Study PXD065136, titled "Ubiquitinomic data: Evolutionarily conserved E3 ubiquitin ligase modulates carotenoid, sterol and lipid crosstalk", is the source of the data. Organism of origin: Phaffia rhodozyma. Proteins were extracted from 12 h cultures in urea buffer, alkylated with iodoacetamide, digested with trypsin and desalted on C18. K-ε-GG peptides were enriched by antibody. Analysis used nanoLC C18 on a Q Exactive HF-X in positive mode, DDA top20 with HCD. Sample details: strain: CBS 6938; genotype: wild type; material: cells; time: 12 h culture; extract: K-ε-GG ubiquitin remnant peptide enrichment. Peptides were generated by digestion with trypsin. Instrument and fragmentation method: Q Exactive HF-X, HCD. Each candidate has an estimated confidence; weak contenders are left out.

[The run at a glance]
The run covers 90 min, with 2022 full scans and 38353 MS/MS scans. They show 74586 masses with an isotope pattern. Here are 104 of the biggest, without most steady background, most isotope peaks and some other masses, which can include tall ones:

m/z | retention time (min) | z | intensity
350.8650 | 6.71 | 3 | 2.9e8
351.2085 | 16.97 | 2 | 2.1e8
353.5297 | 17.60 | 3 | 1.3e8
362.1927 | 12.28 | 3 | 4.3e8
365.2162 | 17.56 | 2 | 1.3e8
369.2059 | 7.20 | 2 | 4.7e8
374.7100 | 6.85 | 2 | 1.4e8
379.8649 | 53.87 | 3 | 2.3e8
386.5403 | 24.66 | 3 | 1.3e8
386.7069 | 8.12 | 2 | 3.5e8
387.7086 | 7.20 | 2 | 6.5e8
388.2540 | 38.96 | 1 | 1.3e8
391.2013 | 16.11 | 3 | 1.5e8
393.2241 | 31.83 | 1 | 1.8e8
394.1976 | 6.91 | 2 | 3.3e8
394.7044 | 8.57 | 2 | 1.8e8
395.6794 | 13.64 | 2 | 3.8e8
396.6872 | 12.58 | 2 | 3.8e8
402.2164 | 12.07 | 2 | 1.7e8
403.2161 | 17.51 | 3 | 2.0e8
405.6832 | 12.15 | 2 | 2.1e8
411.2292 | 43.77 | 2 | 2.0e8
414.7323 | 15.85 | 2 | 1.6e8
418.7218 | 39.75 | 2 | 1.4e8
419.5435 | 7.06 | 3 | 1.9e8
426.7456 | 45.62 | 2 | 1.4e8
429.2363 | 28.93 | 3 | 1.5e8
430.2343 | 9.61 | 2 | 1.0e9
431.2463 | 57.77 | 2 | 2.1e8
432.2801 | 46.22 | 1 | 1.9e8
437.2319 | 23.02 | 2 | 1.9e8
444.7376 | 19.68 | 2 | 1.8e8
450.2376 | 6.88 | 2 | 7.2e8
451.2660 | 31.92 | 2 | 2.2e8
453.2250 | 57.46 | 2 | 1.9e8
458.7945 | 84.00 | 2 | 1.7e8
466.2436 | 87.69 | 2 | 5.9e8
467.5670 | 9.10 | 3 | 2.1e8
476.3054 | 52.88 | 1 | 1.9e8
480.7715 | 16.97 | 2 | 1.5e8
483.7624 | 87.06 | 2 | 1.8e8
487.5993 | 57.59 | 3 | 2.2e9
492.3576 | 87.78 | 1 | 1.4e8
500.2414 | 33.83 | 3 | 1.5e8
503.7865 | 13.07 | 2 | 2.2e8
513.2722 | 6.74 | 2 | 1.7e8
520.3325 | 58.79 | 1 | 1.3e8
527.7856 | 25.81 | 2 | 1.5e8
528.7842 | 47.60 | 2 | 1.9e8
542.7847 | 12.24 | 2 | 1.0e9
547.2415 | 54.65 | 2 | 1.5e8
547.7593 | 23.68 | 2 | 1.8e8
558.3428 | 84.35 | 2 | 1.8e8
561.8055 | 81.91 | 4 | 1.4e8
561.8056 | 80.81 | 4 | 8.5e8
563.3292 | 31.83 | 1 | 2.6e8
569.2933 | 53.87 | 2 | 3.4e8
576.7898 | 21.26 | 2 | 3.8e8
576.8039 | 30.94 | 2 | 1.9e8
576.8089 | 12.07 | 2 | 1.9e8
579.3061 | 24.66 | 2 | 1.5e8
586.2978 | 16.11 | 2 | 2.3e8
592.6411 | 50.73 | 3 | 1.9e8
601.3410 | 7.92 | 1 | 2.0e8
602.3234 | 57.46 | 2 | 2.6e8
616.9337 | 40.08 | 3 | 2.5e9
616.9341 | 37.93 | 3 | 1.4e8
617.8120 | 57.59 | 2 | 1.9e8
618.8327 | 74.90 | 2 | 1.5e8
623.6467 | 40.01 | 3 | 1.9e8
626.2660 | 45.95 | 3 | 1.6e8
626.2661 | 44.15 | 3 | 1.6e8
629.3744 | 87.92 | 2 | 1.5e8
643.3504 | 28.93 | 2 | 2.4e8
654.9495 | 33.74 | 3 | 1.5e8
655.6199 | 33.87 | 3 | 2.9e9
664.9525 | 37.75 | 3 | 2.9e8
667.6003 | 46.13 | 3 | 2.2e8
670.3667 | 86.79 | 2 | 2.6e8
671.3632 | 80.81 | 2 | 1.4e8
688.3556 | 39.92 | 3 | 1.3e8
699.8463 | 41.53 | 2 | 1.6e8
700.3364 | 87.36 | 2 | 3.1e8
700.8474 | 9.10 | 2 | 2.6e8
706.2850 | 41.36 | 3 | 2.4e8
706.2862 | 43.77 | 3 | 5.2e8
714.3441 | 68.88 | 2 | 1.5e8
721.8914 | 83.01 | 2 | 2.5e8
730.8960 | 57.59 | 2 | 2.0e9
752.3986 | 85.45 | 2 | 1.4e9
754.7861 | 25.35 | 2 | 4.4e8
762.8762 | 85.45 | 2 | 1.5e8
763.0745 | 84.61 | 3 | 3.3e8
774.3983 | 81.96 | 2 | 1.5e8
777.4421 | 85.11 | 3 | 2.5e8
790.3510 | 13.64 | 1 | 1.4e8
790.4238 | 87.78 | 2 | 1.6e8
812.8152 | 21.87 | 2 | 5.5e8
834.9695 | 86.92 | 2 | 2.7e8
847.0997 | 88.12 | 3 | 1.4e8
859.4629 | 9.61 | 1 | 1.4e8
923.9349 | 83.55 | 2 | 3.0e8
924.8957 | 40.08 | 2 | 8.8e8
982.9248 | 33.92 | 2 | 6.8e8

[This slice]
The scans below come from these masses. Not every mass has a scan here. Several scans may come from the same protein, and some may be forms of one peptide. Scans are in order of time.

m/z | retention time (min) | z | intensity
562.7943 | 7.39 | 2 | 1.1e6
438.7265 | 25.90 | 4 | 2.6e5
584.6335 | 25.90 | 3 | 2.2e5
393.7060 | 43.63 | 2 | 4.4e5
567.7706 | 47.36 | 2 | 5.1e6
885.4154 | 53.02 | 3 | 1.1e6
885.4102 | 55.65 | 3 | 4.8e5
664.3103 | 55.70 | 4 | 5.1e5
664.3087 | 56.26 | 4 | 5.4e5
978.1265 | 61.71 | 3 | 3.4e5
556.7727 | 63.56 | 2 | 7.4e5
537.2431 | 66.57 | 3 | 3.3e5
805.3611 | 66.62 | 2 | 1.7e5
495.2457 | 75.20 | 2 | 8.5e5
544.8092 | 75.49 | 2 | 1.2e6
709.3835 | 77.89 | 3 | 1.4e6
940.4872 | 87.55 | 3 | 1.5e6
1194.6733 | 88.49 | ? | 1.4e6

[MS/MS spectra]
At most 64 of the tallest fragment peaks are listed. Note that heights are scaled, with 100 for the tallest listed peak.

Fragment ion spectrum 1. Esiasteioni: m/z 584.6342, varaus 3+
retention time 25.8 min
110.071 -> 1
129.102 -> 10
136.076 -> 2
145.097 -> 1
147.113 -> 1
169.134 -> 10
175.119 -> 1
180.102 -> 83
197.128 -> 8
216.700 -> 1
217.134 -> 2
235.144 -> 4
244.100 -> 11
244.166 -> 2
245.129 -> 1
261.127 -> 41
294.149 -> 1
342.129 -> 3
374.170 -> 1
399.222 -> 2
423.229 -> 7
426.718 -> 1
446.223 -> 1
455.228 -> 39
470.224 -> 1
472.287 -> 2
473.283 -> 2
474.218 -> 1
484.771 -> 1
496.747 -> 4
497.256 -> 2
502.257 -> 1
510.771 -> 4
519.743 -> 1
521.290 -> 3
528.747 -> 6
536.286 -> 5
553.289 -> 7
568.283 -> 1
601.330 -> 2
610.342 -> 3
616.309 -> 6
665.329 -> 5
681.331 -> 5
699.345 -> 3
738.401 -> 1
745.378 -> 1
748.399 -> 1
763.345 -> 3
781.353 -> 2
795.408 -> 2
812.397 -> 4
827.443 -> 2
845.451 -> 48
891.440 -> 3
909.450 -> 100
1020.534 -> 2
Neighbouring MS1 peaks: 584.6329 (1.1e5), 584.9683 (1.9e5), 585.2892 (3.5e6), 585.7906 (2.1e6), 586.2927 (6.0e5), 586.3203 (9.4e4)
Matches:
1) YVKPEDPNAQHANLR (0.90)
Source protein: Eukaryotic translation initiation factor 2A (A0A0F7SQ93, Phaffia rhodozyma)
Assigned peaks: 110.071 -> immonium H, 136.076 -> immonium Y, 175.119 -> y1, 235.144 -> a2, 245.129 -> b2-H2O, 473.283 -> y4, 497.256 -> y13 3+, 502.257 -> y9-NH3 2+, 510.771 -> y9 2+, 568.283 -> y10 2+, 610.342 -> y5, 681.331 -> y12 2+, 738.401 -> y6, 745.378 -> y13 2+, 1020.534 -> y9

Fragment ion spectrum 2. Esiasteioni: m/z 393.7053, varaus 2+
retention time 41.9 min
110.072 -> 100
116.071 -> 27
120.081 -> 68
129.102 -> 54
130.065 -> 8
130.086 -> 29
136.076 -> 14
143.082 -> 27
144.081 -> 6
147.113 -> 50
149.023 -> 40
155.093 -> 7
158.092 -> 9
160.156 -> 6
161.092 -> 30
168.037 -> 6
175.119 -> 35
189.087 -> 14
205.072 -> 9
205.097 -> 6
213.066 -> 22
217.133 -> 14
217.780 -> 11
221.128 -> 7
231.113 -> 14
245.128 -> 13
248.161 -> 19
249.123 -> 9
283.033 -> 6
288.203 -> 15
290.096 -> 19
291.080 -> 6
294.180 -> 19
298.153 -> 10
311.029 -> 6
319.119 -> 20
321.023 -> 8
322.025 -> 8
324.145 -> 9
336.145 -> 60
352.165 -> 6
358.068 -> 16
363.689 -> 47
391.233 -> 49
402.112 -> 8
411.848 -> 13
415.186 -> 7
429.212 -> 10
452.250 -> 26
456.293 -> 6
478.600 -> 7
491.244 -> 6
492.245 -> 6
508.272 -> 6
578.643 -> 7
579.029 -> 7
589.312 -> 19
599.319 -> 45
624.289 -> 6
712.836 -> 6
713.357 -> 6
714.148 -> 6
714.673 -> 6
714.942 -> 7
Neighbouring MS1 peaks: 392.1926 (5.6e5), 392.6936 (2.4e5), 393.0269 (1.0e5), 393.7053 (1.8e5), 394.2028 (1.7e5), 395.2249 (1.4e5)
Matches: none found

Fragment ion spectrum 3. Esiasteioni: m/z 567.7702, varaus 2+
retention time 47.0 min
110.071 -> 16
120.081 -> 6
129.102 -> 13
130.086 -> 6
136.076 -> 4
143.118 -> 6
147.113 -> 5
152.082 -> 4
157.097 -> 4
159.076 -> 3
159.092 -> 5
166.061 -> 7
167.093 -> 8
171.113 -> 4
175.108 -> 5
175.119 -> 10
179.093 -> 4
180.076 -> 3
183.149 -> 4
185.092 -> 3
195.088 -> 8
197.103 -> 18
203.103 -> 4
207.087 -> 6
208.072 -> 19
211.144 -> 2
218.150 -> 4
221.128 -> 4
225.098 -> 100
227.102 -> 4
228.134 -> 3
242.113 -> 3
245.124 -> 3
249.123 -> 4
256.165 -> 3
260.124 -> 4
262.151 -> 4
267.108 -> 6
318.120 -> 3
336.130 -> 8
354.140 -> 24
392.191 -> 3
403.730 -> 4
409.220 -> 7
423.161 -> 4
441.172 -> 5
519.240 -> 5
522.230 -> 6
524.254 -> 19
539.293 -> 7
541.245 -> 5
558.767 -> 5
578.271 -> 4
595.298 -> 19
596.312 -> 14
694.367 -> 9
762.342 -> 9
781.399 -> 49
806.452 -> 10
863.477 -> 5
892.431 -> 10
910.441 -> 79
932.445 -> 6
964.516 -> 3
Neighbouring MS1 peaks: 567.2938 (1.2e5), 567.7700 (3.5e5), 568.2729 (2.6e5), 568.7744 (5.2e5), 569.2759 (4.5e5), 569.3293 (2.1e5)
Matches: no confident match

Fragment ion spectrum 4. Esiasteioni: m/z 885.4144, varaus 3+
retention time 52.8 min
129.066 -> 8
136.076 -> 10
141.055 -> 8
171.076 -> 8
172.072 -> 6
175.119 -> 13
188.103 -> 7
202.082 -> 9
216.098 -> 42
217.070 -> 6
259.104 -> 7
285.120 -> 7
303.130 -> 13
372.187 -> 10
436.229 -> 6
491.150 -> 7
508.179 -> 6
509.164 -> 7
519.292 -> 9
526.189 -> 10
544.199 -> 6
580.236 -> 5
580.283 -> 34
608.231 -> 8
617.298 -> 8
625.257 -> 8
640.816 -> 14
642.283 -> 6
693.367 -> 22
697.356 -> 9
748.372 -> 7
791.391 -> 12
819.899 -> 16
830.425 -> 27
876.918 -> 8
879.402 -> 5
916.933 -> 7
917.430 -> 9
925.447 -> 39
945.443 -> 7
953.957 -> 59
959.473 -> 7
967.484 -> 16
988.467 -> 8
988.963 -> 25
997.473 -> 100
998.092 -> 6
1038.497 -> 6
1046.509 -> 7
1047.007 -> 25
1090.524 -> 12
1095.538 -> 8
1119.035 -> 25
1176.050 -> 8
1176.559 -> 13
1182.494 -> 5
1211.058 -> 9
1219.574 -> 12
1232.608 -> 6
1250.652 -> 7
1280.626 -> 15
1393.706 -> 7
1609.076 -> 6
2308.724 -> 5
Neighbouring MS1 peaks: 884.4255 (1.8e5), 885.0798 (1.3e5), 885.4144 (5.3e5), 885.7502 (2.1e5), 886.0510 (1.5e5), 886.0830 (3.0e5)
Matches:
1) TNSNGSVSGPNGGMLGQQHHLGSFNR isolated at M+1 (0.99)
Source protein: Eukaryotic translation initiation factor 2A (A0A0F7SQ93, Phaffia rhodozyma)
Assigned peaks: 172.072 -> int. NG, 175.119 -> y1, 188.103 -> a2, 202.082 -> int. NS, 216.098 -> b2, 259.104 -> int. SNG, 285.120 -> b3-H2O, 303.130 -> b3, 436.229 -> y3, 544.199 -> b6-NH3, 580.283 -> y5, 640.816 -> y11 2+, 642.283 -> b7-H2O, 693.367 -> y6, 697.356 -> y12 2+, 791.391 -> y14 2+, 819.899 -> y15 2+, 830.425 -> y7, 876.918 -> y16 2+, 879.402 -> parent-NH3 3+, 916.933 -> y17-NH3 2+, 917.430 -> y17-NH3 2+ 13C, 925.447 -> y17 2+, 945.443 -> y18-NH3 2+, 953.957 -> y18 2+, 967.484 -> y8, 988.467 -> y19-H2O 2+, 988.963 -> y19-NH3 2+, 997.473 -> y19 2+, 1038.497 -> y20-NH3 2+, 1047.007 -> y20 2+, 1090.524 -> y21 2+, 1095.538 -> y9, 1119.035 -> y22 2+, 1176.050 -> y23 2+, 1176.559 -> y23 2+ 13C, 1211.058 -> y24-NH3 2+, 1219.574 -> y24 2+, 1280.626 -> y11, 1393.706 -> y12

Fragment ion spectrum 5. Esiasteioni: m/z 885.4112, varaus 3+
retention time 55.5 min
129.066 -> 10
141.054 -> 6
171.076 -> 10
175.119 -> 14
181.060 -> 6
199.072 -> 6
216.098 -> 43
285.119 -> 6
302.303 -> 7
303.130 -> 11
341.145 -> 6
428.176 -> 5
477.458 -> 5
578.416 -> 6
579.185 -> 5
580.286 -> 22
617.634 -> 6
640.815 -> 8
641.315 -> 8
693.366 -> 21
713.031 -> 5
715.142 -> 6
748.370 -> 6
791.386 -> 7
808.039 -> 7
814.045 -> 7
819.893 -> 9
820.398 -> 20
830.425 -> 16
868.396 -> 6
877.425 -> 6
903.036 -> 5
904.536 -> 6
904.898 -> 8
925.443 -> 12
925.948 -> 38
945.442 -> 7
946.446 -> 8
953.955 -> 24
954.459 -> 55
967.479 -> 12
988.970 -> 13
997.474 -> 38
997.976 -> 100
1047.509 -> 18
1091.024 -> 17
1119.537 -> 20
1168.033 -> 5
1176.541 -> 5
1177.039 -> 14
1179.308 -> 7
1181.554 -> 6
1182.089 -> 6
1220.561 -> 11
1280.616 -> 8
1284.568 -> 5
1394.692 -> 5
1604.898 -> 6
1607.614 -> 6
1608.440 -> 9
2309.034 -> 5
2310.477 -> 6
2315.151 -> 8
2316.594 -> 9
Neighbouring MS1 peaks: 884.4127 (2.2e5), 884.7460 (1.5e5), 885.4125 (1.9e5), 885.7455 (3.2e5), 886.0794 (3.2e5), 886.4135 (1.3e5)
Matches:
1) TNSNGSVSGPN[Deamidated]GGMLGQQHHLGSFNR (0.85)
Source protein: Eukaryotic translation initiation factor 2A (A0A0F7SQ93, Phaffia rhodozyma)
Assigned peaks: 175.119 -> y1, 199.072 -> b2-NH3, 216.098 -> b2, 285.119 -> b3-H2O, 303.130 -> b3, 580.286 -> y5, 640.815 -> y11 2+, 641.315 -> y11 2+ 13C, 693.366 -> y6, 791.386 -> y14 2+, 819.893 -> y15 2+, 830.425 -> y7, 868.396 -> y16-H2O 2+, 877.425 -> y16 2+, 925.948 -> y17 2+, 945.442 -> y18-H2O 2+, 954.459 -> y18 2+, 967.479 -> y8, 988.970 -> y19-H2O 2+, 997.976 -> y19 2+, 1047.509 -> y20 2+, 1091.024 -> y21 2+, 1119.537 -> y22 2+, 1168.033 -> y23-NH3 2+, 1176.541 -> y23 2+, 1177.039 -> y23 2+ 13C, 1280.616 -> y11

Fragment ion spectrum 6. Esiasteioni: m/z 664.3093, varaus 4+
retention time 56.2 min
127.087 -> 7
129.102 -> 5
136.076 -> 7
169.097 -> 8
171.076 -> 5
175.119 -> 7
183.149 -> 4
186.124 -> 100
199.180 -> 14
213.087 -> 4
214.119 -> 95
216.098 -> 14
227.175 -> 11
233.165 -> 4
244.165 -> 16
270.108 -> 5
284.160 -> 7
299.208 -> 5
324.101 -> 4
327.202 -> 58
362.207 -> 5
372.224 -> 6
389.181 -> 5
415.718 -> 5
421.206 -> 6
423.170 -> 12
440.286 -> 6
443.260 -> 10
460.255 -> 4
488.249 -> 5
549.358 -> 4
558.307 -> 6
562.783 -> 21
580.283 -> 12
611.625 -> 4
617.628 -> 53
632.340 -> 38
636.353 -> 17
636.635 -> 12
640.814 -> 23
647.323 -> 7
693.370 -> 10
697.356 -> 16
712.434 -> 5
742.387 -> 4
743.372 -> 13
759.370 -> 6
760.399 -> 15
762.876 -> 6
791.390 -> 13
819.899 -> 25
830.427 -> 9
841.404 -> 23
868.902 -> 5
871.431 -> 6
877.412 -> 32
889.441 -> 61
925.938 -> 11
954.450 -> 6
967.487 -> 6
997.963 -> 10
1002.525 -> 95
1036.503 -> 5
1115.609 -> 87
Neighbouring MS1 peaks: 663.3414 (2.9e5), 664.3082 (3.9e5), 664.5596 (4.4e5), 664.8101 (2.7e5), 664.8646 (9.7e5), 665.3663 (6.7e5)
Same neutral mass as scan 5, in a different charge state. Shared peaks include that scan's y8, y11 2+, y14 2+, y15 2+, y16 2+, y17 2+, y18 2+ and y19 2+.
Matches:
1) TNSNGSVSGPN[Deamidated]GGMLGQQHHLGSFNR (0.99)
Source protein: Eukaryotic translation initiation factor 2A (A0A0F7SQ93, Phaffia rhodozyma)
Assigned peaks: 175.119 -> y1, 216.098 -> b2, 270.108 -> int. GPN[Deamidated], 415.718 -> y7 2+, 580.283 -> y5, 617.628 -> y17 3+, 636.635 -> y18 3+, 640.814 -> y11 2+, 693.370 -> y6, 697.356 -> y12 2+, 762.876 -> y13 2+, 791.390 -> y14 2+, 819.899 -> y15 2+, 830.427 -> y7, 868.902 -> y16-NH3 2+, 877.412 -> y16 2+, 925.938 -> y17 2+, 954.450 -> y18 2+, 967.487 -> y8, 997.963 -> y19 2+

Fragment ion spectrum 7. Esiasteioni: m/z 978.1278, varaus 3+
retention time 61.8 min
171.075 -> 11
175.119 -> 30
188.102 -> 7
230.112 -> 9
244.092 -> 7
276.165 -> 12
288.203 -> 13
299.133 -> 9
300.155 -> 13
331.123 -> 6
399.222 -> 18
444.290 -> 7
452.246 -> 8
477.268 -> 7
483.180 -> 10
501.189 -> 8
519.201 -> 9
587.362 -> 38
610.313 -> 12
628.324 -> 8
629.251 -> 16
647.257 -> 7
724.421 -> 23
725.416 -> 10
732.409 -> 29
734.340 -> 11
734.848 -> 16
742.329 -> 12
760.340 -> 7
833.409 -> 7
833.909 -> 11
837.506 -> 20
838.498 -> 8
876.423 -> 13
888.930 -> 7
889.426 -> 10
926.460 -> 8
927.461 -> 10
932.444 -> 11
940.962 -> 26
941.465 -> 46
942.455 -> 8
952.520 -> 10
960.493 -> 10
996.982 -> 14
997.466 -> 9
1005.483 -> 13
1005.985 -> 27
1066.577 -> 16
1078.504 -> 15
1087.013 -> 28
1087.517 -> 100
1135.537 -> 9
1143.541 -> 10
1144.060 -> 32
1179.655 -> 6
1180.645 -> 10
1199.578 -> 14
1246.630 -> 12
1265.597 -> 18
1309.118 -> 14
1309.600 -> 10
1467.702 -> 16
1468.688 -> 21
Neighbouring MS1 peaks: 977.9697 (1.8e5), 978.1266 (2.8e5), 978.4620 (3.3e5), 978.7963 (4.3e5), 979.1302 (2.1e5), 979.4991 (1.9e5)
Matches:
1) AGTSSDQIYESQNDEQLNDLHGK[GG]LR (0.99)
Source protein: BET1 (A0A0F7SER6, Phaffia rhodozyma)
Assigned peaks: 175.119 -> y1, 230.112 -> b3, 288.203 -> y2, 299.133 -> b4-H2O, 331.123 -> int. SDQ, 501.189 -> b6-H2O, 519.201 -> b6, 587.362 -> y4, 629.251 -> b7-H2O, 647.257 -> b7, 724.421 -> y5, 742.329 -> b8-H2O, 760.340 -> b8, 833.409 -> y13 2+, 833.909 -> y13 2+ 13C, 837.506 -> y6, 888.930 -> y14-NH3 2+, 889.426 -> y14-NH3 2+ 13C, 932.444 -> y15-NH3 2+, 940.962 -> y15 2+, 941.465 -> y15 2+ 13C, 952.520 -> y7, 996.982 -> y16-NH3 2+, 1005.483 -> y16 2+, 1005.985 -> y16 2+ 13C, 1066.577 -> y8, 1078.504 -> y17-NH3 2+, 1087.013 -> y17 2+, 1143.541 -> y18 2+, 1179.655 -> y9

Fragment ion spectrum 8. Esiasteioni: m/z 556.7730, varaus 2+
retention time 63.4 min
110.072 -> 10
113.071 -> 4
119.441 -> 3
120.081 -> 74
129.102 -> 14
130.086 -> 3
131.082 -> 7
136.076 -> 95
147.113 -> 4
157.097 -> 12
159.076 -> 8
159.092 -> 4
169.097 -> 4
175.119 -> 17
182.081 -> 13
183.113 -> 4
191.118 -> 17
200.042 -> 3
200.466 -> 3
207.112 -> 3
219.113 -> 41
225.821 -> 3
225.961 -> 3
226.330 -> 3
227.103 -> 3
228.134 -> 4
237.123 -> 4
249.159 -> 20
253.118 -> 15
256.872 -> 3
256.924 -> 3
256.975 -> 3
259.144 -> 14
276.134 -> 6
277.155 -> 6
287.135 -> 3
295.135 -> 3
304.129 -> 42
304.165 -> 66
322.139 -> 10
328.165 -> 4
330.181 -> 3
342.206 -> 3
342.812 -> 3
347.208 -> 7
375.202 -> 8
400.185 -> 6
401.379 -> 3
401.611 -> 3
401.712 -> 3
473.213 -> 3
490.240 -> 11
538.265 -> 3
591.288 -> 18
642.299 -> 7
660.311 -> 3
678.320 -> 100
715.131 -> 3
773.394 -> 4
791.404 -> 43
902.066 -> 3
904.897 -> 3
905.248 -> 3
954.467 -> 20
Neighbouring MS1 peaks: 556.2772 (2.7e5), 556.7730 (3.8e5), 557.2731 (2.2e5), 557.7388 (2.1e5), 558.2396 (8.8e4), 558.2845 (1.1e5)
Matches:
1) GTYLSTWER (0.99)
Source protein: Eukaryotic translation initiation factor 2A (A0A0F7SQ93, Phaffia rhodozyma)
Assigned peaks: 131.082 -> a2, 136.076 -> immonium Y, 159.076 -> b2, 159.092 -> immonium W, 175.119 -> y1, 249.159 -> int. YL-CO, 277.155 -> int. YL, 287.135 -> y2-NH3, 304.129 -> b3-H2O, 304.165 -> y2, 322.139 -> b3, 473.213 -> y3-NH3, 490.240 -> y3, 591.288 -> y4, 660.311 -> y5-H2O, 678.320 -> y5, 773.394 -> y6-H2O, 791.404 -> y6, 954.467 -> y7

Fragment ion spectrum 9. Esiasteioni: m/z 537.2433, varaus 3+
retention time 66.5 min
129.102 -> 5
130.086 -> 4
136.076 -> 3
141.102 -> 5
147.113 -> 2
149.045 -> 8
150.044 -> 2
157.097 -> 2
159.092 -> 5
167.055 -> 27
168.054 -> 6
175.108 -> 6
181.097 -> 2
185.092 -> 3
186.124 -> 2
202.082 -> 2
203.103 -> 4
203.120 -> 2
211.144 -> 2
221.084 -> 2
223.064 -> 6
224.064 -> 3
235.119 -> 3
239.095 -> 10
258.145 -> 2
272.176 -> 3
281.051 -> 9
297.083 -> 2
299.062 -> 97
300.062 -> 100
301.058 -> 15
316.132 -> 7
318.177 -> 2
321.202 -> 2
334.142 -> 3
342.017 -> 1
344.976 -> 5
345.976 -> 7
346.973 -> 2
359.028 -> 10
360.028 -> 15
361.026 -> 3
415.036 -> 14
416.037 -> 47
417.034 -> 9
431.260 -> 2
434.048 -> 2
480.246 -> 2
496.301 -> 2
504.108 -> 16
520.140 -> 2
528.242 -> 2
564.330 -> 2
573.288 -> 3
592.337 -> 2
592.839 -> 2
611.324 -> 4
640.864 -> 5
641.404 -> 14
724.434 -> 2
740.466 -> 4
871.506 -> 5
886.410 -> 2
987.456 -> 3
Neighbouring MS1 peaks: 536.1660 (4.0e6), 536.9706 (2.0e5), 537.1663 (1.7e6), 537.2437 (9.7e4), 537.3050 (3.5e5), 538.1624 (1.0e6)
Matches:
1) IWYC[Carbamidomethyl]TGGLMHDEK (0.90)
Source protein: Eukaryotic translation initiation factor 2A (A0A0F7SQ93, Phaffia rhodozyma)
Assigned peaks: 129.102 -> y1-H2O, 130.086 -> y1-NH3, 136.076 -> immonium Y, 147.113 -> y1, 159.092 -> immonium W, 258.145 -> y2-H2O, 272.176 -> a2, 528.242 -> y4, 886.410 -> y8, 987.456 -> y9

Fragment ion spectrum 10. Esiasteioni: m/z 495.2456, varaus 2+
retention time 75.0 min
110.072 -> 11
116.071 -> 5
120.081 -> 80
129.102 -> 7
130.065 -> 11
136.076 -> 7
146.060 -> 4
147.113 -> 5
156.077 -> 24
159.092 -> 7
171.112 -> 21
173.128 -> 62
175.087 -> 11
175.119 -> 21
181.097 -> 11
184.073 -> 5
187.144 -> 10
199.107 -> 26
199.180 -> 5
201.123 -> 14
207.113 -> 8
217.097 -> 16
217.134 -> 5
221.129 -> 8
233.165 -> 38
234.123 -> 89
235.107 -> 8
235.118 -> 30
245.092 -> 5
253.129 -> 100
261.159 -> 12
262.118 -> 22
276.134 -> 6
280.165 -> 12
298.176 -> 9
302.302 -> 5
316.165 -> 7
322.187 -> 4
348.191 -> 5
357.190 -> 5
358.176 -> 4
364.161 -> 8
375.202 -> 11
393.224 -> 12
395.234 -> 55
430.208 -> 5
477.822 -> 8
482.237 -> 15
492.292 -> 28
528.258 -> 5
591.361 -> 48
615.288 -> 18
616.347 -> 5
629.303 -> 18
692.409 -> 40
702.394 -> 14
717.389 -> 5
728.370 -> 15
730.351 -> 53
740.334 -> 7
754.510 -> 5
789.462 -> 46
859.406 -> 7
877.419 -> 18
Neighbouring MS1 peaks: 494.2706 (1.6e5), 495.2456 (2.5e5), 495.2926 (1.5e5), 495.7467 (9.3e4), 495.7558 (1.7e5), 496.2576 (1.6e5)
Matches:
1) NFLSFQPH (0.98)
Source protein: Eukaryotic translation initiation factor 2A (A0A0F7SQ93, Phaffia rhodozyma)
Assigned peaks: 110.072 -> immonium H, 120.081 -> immonium F, 156.077 -> y1, 234.123 -> a2, 235.118 -> y2-H2O, 245.092 -> b2-NH3, 253.129 -> y2, 262.118 -> b2, 348.191 -> int. FLS, 357.190 -> b3-H2O, 358.176 -> b3-NH3, 364.161 -> y3-NH3, 375.202 -> b3, 528.258 -> y4, 615.288 -> y5, 728.370 -> y6

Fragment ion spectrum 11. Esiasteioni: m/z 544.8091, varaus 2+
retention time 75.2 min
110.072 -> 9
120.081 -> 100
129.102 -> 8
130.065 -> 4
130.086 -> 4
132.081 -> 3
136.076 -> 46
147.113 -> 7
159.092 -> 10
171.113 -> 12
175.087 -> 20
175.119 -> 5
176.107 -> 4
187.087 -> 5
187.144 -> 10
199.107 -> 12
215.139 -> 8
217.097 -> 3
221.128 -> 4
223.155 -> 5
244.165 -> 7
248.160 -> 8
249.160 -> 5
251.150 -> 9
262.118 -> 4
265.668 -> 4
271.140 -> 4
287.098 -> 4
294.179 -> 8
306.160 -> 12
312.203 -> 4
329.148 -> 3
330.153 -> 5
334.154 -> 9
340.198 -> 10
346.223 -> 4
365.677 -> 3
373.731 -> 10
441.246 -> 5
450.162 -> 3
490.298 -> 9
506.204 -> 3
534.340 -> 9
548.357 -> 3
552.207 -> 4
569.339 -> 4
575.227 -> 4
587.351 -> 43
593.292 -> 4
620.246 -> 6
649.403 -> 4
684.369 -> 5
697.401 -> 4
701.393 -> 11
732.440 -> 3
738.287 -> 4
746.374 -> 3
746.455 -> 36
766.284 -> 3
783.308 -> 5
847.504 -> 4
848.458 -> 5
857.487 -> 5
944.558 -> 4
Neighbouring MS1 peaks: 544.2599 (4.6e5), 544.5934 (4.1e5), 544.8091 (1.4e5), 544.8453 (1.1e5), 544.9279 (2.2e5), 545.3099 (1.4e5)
Matches:
1) GSPTPTLFLR (0.99)
Source protein: Eukaryotic translation initiation factor 2A (A0A0F7SQ93, Phaffia rhodozyma)
Assigned peaks: 120.081 -> immonium F, 175.119 -> y1, 373.731 -> y6 2+, 548.357 -> y4, 649.403 -> y5, 746.455 -> y6, 847.504 -> y7, 944.558 -> y8

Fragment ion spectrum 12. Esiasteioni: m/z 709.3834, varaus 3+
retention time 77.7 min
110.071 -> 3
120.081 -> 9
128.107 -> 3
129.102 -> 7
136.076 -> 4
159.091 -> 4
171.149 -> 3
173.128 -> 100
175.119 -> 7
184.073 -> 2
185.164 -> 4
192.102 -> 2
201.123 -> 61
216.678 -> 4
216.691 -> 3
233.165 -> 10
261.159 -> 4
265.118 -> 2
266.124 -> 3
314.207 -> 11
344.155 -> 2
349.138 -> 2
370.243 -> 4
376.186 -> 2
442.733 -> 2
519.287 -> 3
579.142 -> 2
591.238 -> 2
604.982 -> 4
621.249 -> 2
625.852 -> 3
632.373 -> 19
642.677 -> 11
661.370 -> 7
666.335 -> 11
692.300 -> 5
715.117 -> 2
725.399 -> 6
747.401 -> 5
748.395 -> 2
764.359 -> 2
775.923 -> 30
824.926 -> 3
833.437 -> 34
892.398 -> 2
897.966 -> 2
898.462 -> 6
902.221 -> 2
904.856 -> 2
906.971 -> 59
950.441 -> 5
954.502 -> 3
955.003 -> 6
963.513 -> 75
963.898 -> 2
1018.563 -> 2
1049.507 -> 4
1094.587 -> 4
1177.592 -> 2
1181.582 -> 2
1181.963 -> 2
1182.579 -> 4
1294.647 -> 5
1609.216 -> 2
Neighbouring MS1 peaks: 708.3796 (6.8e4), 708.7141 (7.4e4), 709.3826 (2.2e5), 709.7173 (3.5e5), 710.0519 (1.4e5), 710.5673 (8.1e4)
Matches:
1) TVLFDTQARPIHDLGLSSR (0.99)
Source protein: Eukaryotic translation initiation factor 2A (A0A0F7SQ93, Phaffia rhodozyma)
Assigned peaks: 110.071 -> immonium H, 120.081 -> immonium F, 173.128 -> a2, 175.119 -> y1, 201.123 -> b2, 233.165 -> int. LF-CO, 261.159 -> int. LF, 314.207 -> b3, 376.186 -> int. LFD, 442.733 -> y8 2+, 519.287 -> y5, 604.982 -> y16 3+, 625.852 -> y11 2+, 632.373 -> y6, 642.677 -> y17 3+, 661.370 -> y12 2+, 725.399 -> y13 2+, 747.401 -> y7, 775.923 -> y14 2+, 824.926 -> y15-NH3 2+, 833.437 -> y15 2+, 897.966 -> y16-H2O 2+, 898.462 -> y16-NH3 2+, 906.971 -> y16 2+, 954.502 -> y17-H2O 2+, 955.003 -> y17-NH3 2+, 963.513 -> y17 2+, 1094.587 -> y10

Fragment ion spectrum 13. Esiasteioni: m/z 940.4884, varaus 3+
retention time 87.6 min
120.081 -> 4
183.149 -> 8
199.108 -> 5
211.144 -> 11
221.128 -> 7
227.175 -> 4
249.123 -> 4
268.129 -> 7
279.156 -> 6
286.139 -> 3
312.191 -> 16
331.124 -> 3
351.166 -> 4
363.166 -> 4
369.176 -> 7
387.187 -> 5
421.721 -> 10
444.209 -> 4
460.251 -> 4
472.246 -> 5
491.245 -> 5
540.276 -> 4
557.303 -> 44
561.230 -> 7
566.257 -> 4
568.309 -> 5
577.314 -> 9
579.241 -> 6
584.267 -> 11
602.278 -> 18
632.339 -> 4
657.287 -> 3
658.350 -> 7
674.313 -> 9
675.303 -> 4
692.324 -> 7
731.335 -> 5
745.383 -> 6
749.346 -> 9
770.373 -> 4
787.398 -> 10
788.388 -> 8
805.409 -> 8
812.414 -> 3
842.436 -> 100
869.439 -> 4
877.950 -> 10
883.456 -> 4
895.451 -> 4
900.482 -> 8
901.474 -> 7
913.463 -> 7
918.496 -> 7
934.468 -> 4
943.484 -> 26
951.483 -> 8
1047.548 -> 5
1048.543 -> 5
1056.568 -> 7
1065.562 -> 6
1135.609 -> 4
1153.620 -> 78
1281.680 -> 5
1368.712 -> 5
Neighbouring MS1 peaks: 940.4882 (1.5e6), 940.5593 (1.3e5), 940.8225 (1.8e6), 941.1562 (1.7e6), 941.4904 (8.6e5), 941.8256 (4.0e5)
Matches:
1) TFNSEILLFPTSTSQPLTPSTPPTSR (0.99)
Source protein: Eukaryotic translation initiation factor 2A (A0A0F7SQ93, Phaffia rhodozyma)
Assigned peaks: 120.081 -> immonium F, 183.149 -> int. PL-CO, 199.108 -> int. PT, 211.144 -> int. PL, 221.128 -> a2, 227.175 -> int. IL, 249.123 -> b2, 268.129 -> int. PTS-H2O, 279.156 -> y5 2+, 286.139 -> int. PTS, 312.191 -> int. PLT, 331.124 -> int. NSE, 363.166 -> b3, 387.187 -> int. PTST, 421.721 -> y8 2+, 444.209 -> int. NSEI, 460.251 -> y4, 472.246 -> y9 2+, 540.276 -> y5-NH3, 557.303 -> y5, 561.230 -> b5-H2O, 568.309 -> y11-H2O 2+, 577.314 -> y11 2+, 579.241 -> b5, 602.278 -> int. PTSTSQ, 632.339 -> y12-H2O 2+, 658.350 -> y6, 674.313 -> b6-H2O, 675.303 -> b6-NH3, 692.324 -> b6, 745.383 -> y7, 787.398 -> b7-H2O, 788.388 -> b7-NH3, 805.409 -> b7, 842.436 -> y8, 869.439 -> y17-NH3 2+, 877.950 -> y17 2+, 900.482 -> b8-H2O, 901.474 -> b8-NH3, 918.496 -> b8, 943.484 -> y9, 951.483 -> y18 2+, 1047.548 -> b9-H2O, 1048.543 -> b9-NH3, 1056.568 -> y10, 1065.562 -> b9, 1135.609 -> y11-H2O, 1153.620 -> y11, 1281.680 -> y12, 1368.712 -> y13

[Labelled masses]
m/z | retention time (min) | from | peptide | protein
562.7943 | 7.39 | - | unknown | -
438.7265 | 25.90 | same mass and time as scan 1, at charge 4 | YVKPEDPNAQHANLR | Eukaryotic translation initiation factor 2A (A0A0F7SQ93)
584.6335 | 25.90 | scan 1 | YVKPEDPNAQHANLR | Eukaryotic translation initiation factor 2A (A0A0F7SQ93)
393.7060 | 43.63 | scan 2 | unknown | -
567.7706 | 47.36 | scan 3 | unknown | -
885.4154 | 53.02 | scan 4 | TNSNGSVSGPNGGMLGQQHHLGSFNR isolated at M+1 | Eukaryotic translation initiation factor 2A (A0A0F7SQ93)
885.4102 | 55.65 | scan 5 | TNSNGSVSGPN[Deamidated]GGMLGQQHHLGSFNR | Eukaryotic translation initiation factor 2A (A0A0F7SQ93)
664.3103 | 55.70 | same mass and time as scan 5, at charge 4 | TNSNGSVSGPN[Deamidated]GGMLGQQHHLGSFNR | Eukaryotic translation initiation factor 2A (A0A0F7SQ93)
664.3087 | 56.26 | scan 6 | TNSNGSVSGPN[Deamidated]GGMLGQQHHLGSFNR | Eukaryotic translation initiation factor 2A (A0A0F7SQ93)
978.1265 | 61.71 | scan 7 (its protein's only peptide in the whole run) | AGTSSDQIYESQNDEQLNDLHGK[GG]LR | BET1 (A0A0F7SER6) (rests on one peptide)
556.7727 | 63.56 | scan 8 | GTYLSTWER | Eukaryotic translation initiation factor 2A (A0A0F7SQ93)
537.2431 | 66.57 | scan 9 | IWYC[Carbamidomethyl]TGGLMHDEK | Eukaryotic translation initiation factor 2A (A0A0F7SQ93)
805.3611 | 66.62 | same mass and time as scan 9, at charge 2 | IWYC[Carbamidomethyl]TGGLMHDEK | Eukaryotic translation initiation factor 2A (A0A0F7SQ93)
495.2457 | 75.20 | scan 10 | NFLSFQPH | Eukaryotic translation initiation factor 2A (A0A0F7SQ93)
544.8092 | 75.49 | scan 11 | GSPTPTLFLR | Eukaryotic translation initiation factor 2A (A0A0F7SQ93)
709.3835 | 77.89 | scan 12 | TVLFDTQARPIHDLGLSSR | Eukaryotic translation initiation factor 2A (A0A0F7SQ93)
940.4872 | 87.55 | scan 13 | TFNSEILLFPTSTSQPLTPSTPPTSR | Eukaryotic translation initiation factor 2A (A0A0F7SQ93)
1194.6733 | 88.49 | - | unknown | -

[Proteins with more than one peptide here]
- Scans 1, 4, 5, 6, 8, 9, 10, 11, 12 and 13: 8 peptides of Eukaryotic translation initiation factor 2A (A0A0F7SQ93, Phaffia rhodozyma). These scans cover residues 86-109, 144-169, 306-332, 396-408, 465-474 and 483-508 of its 632 residues.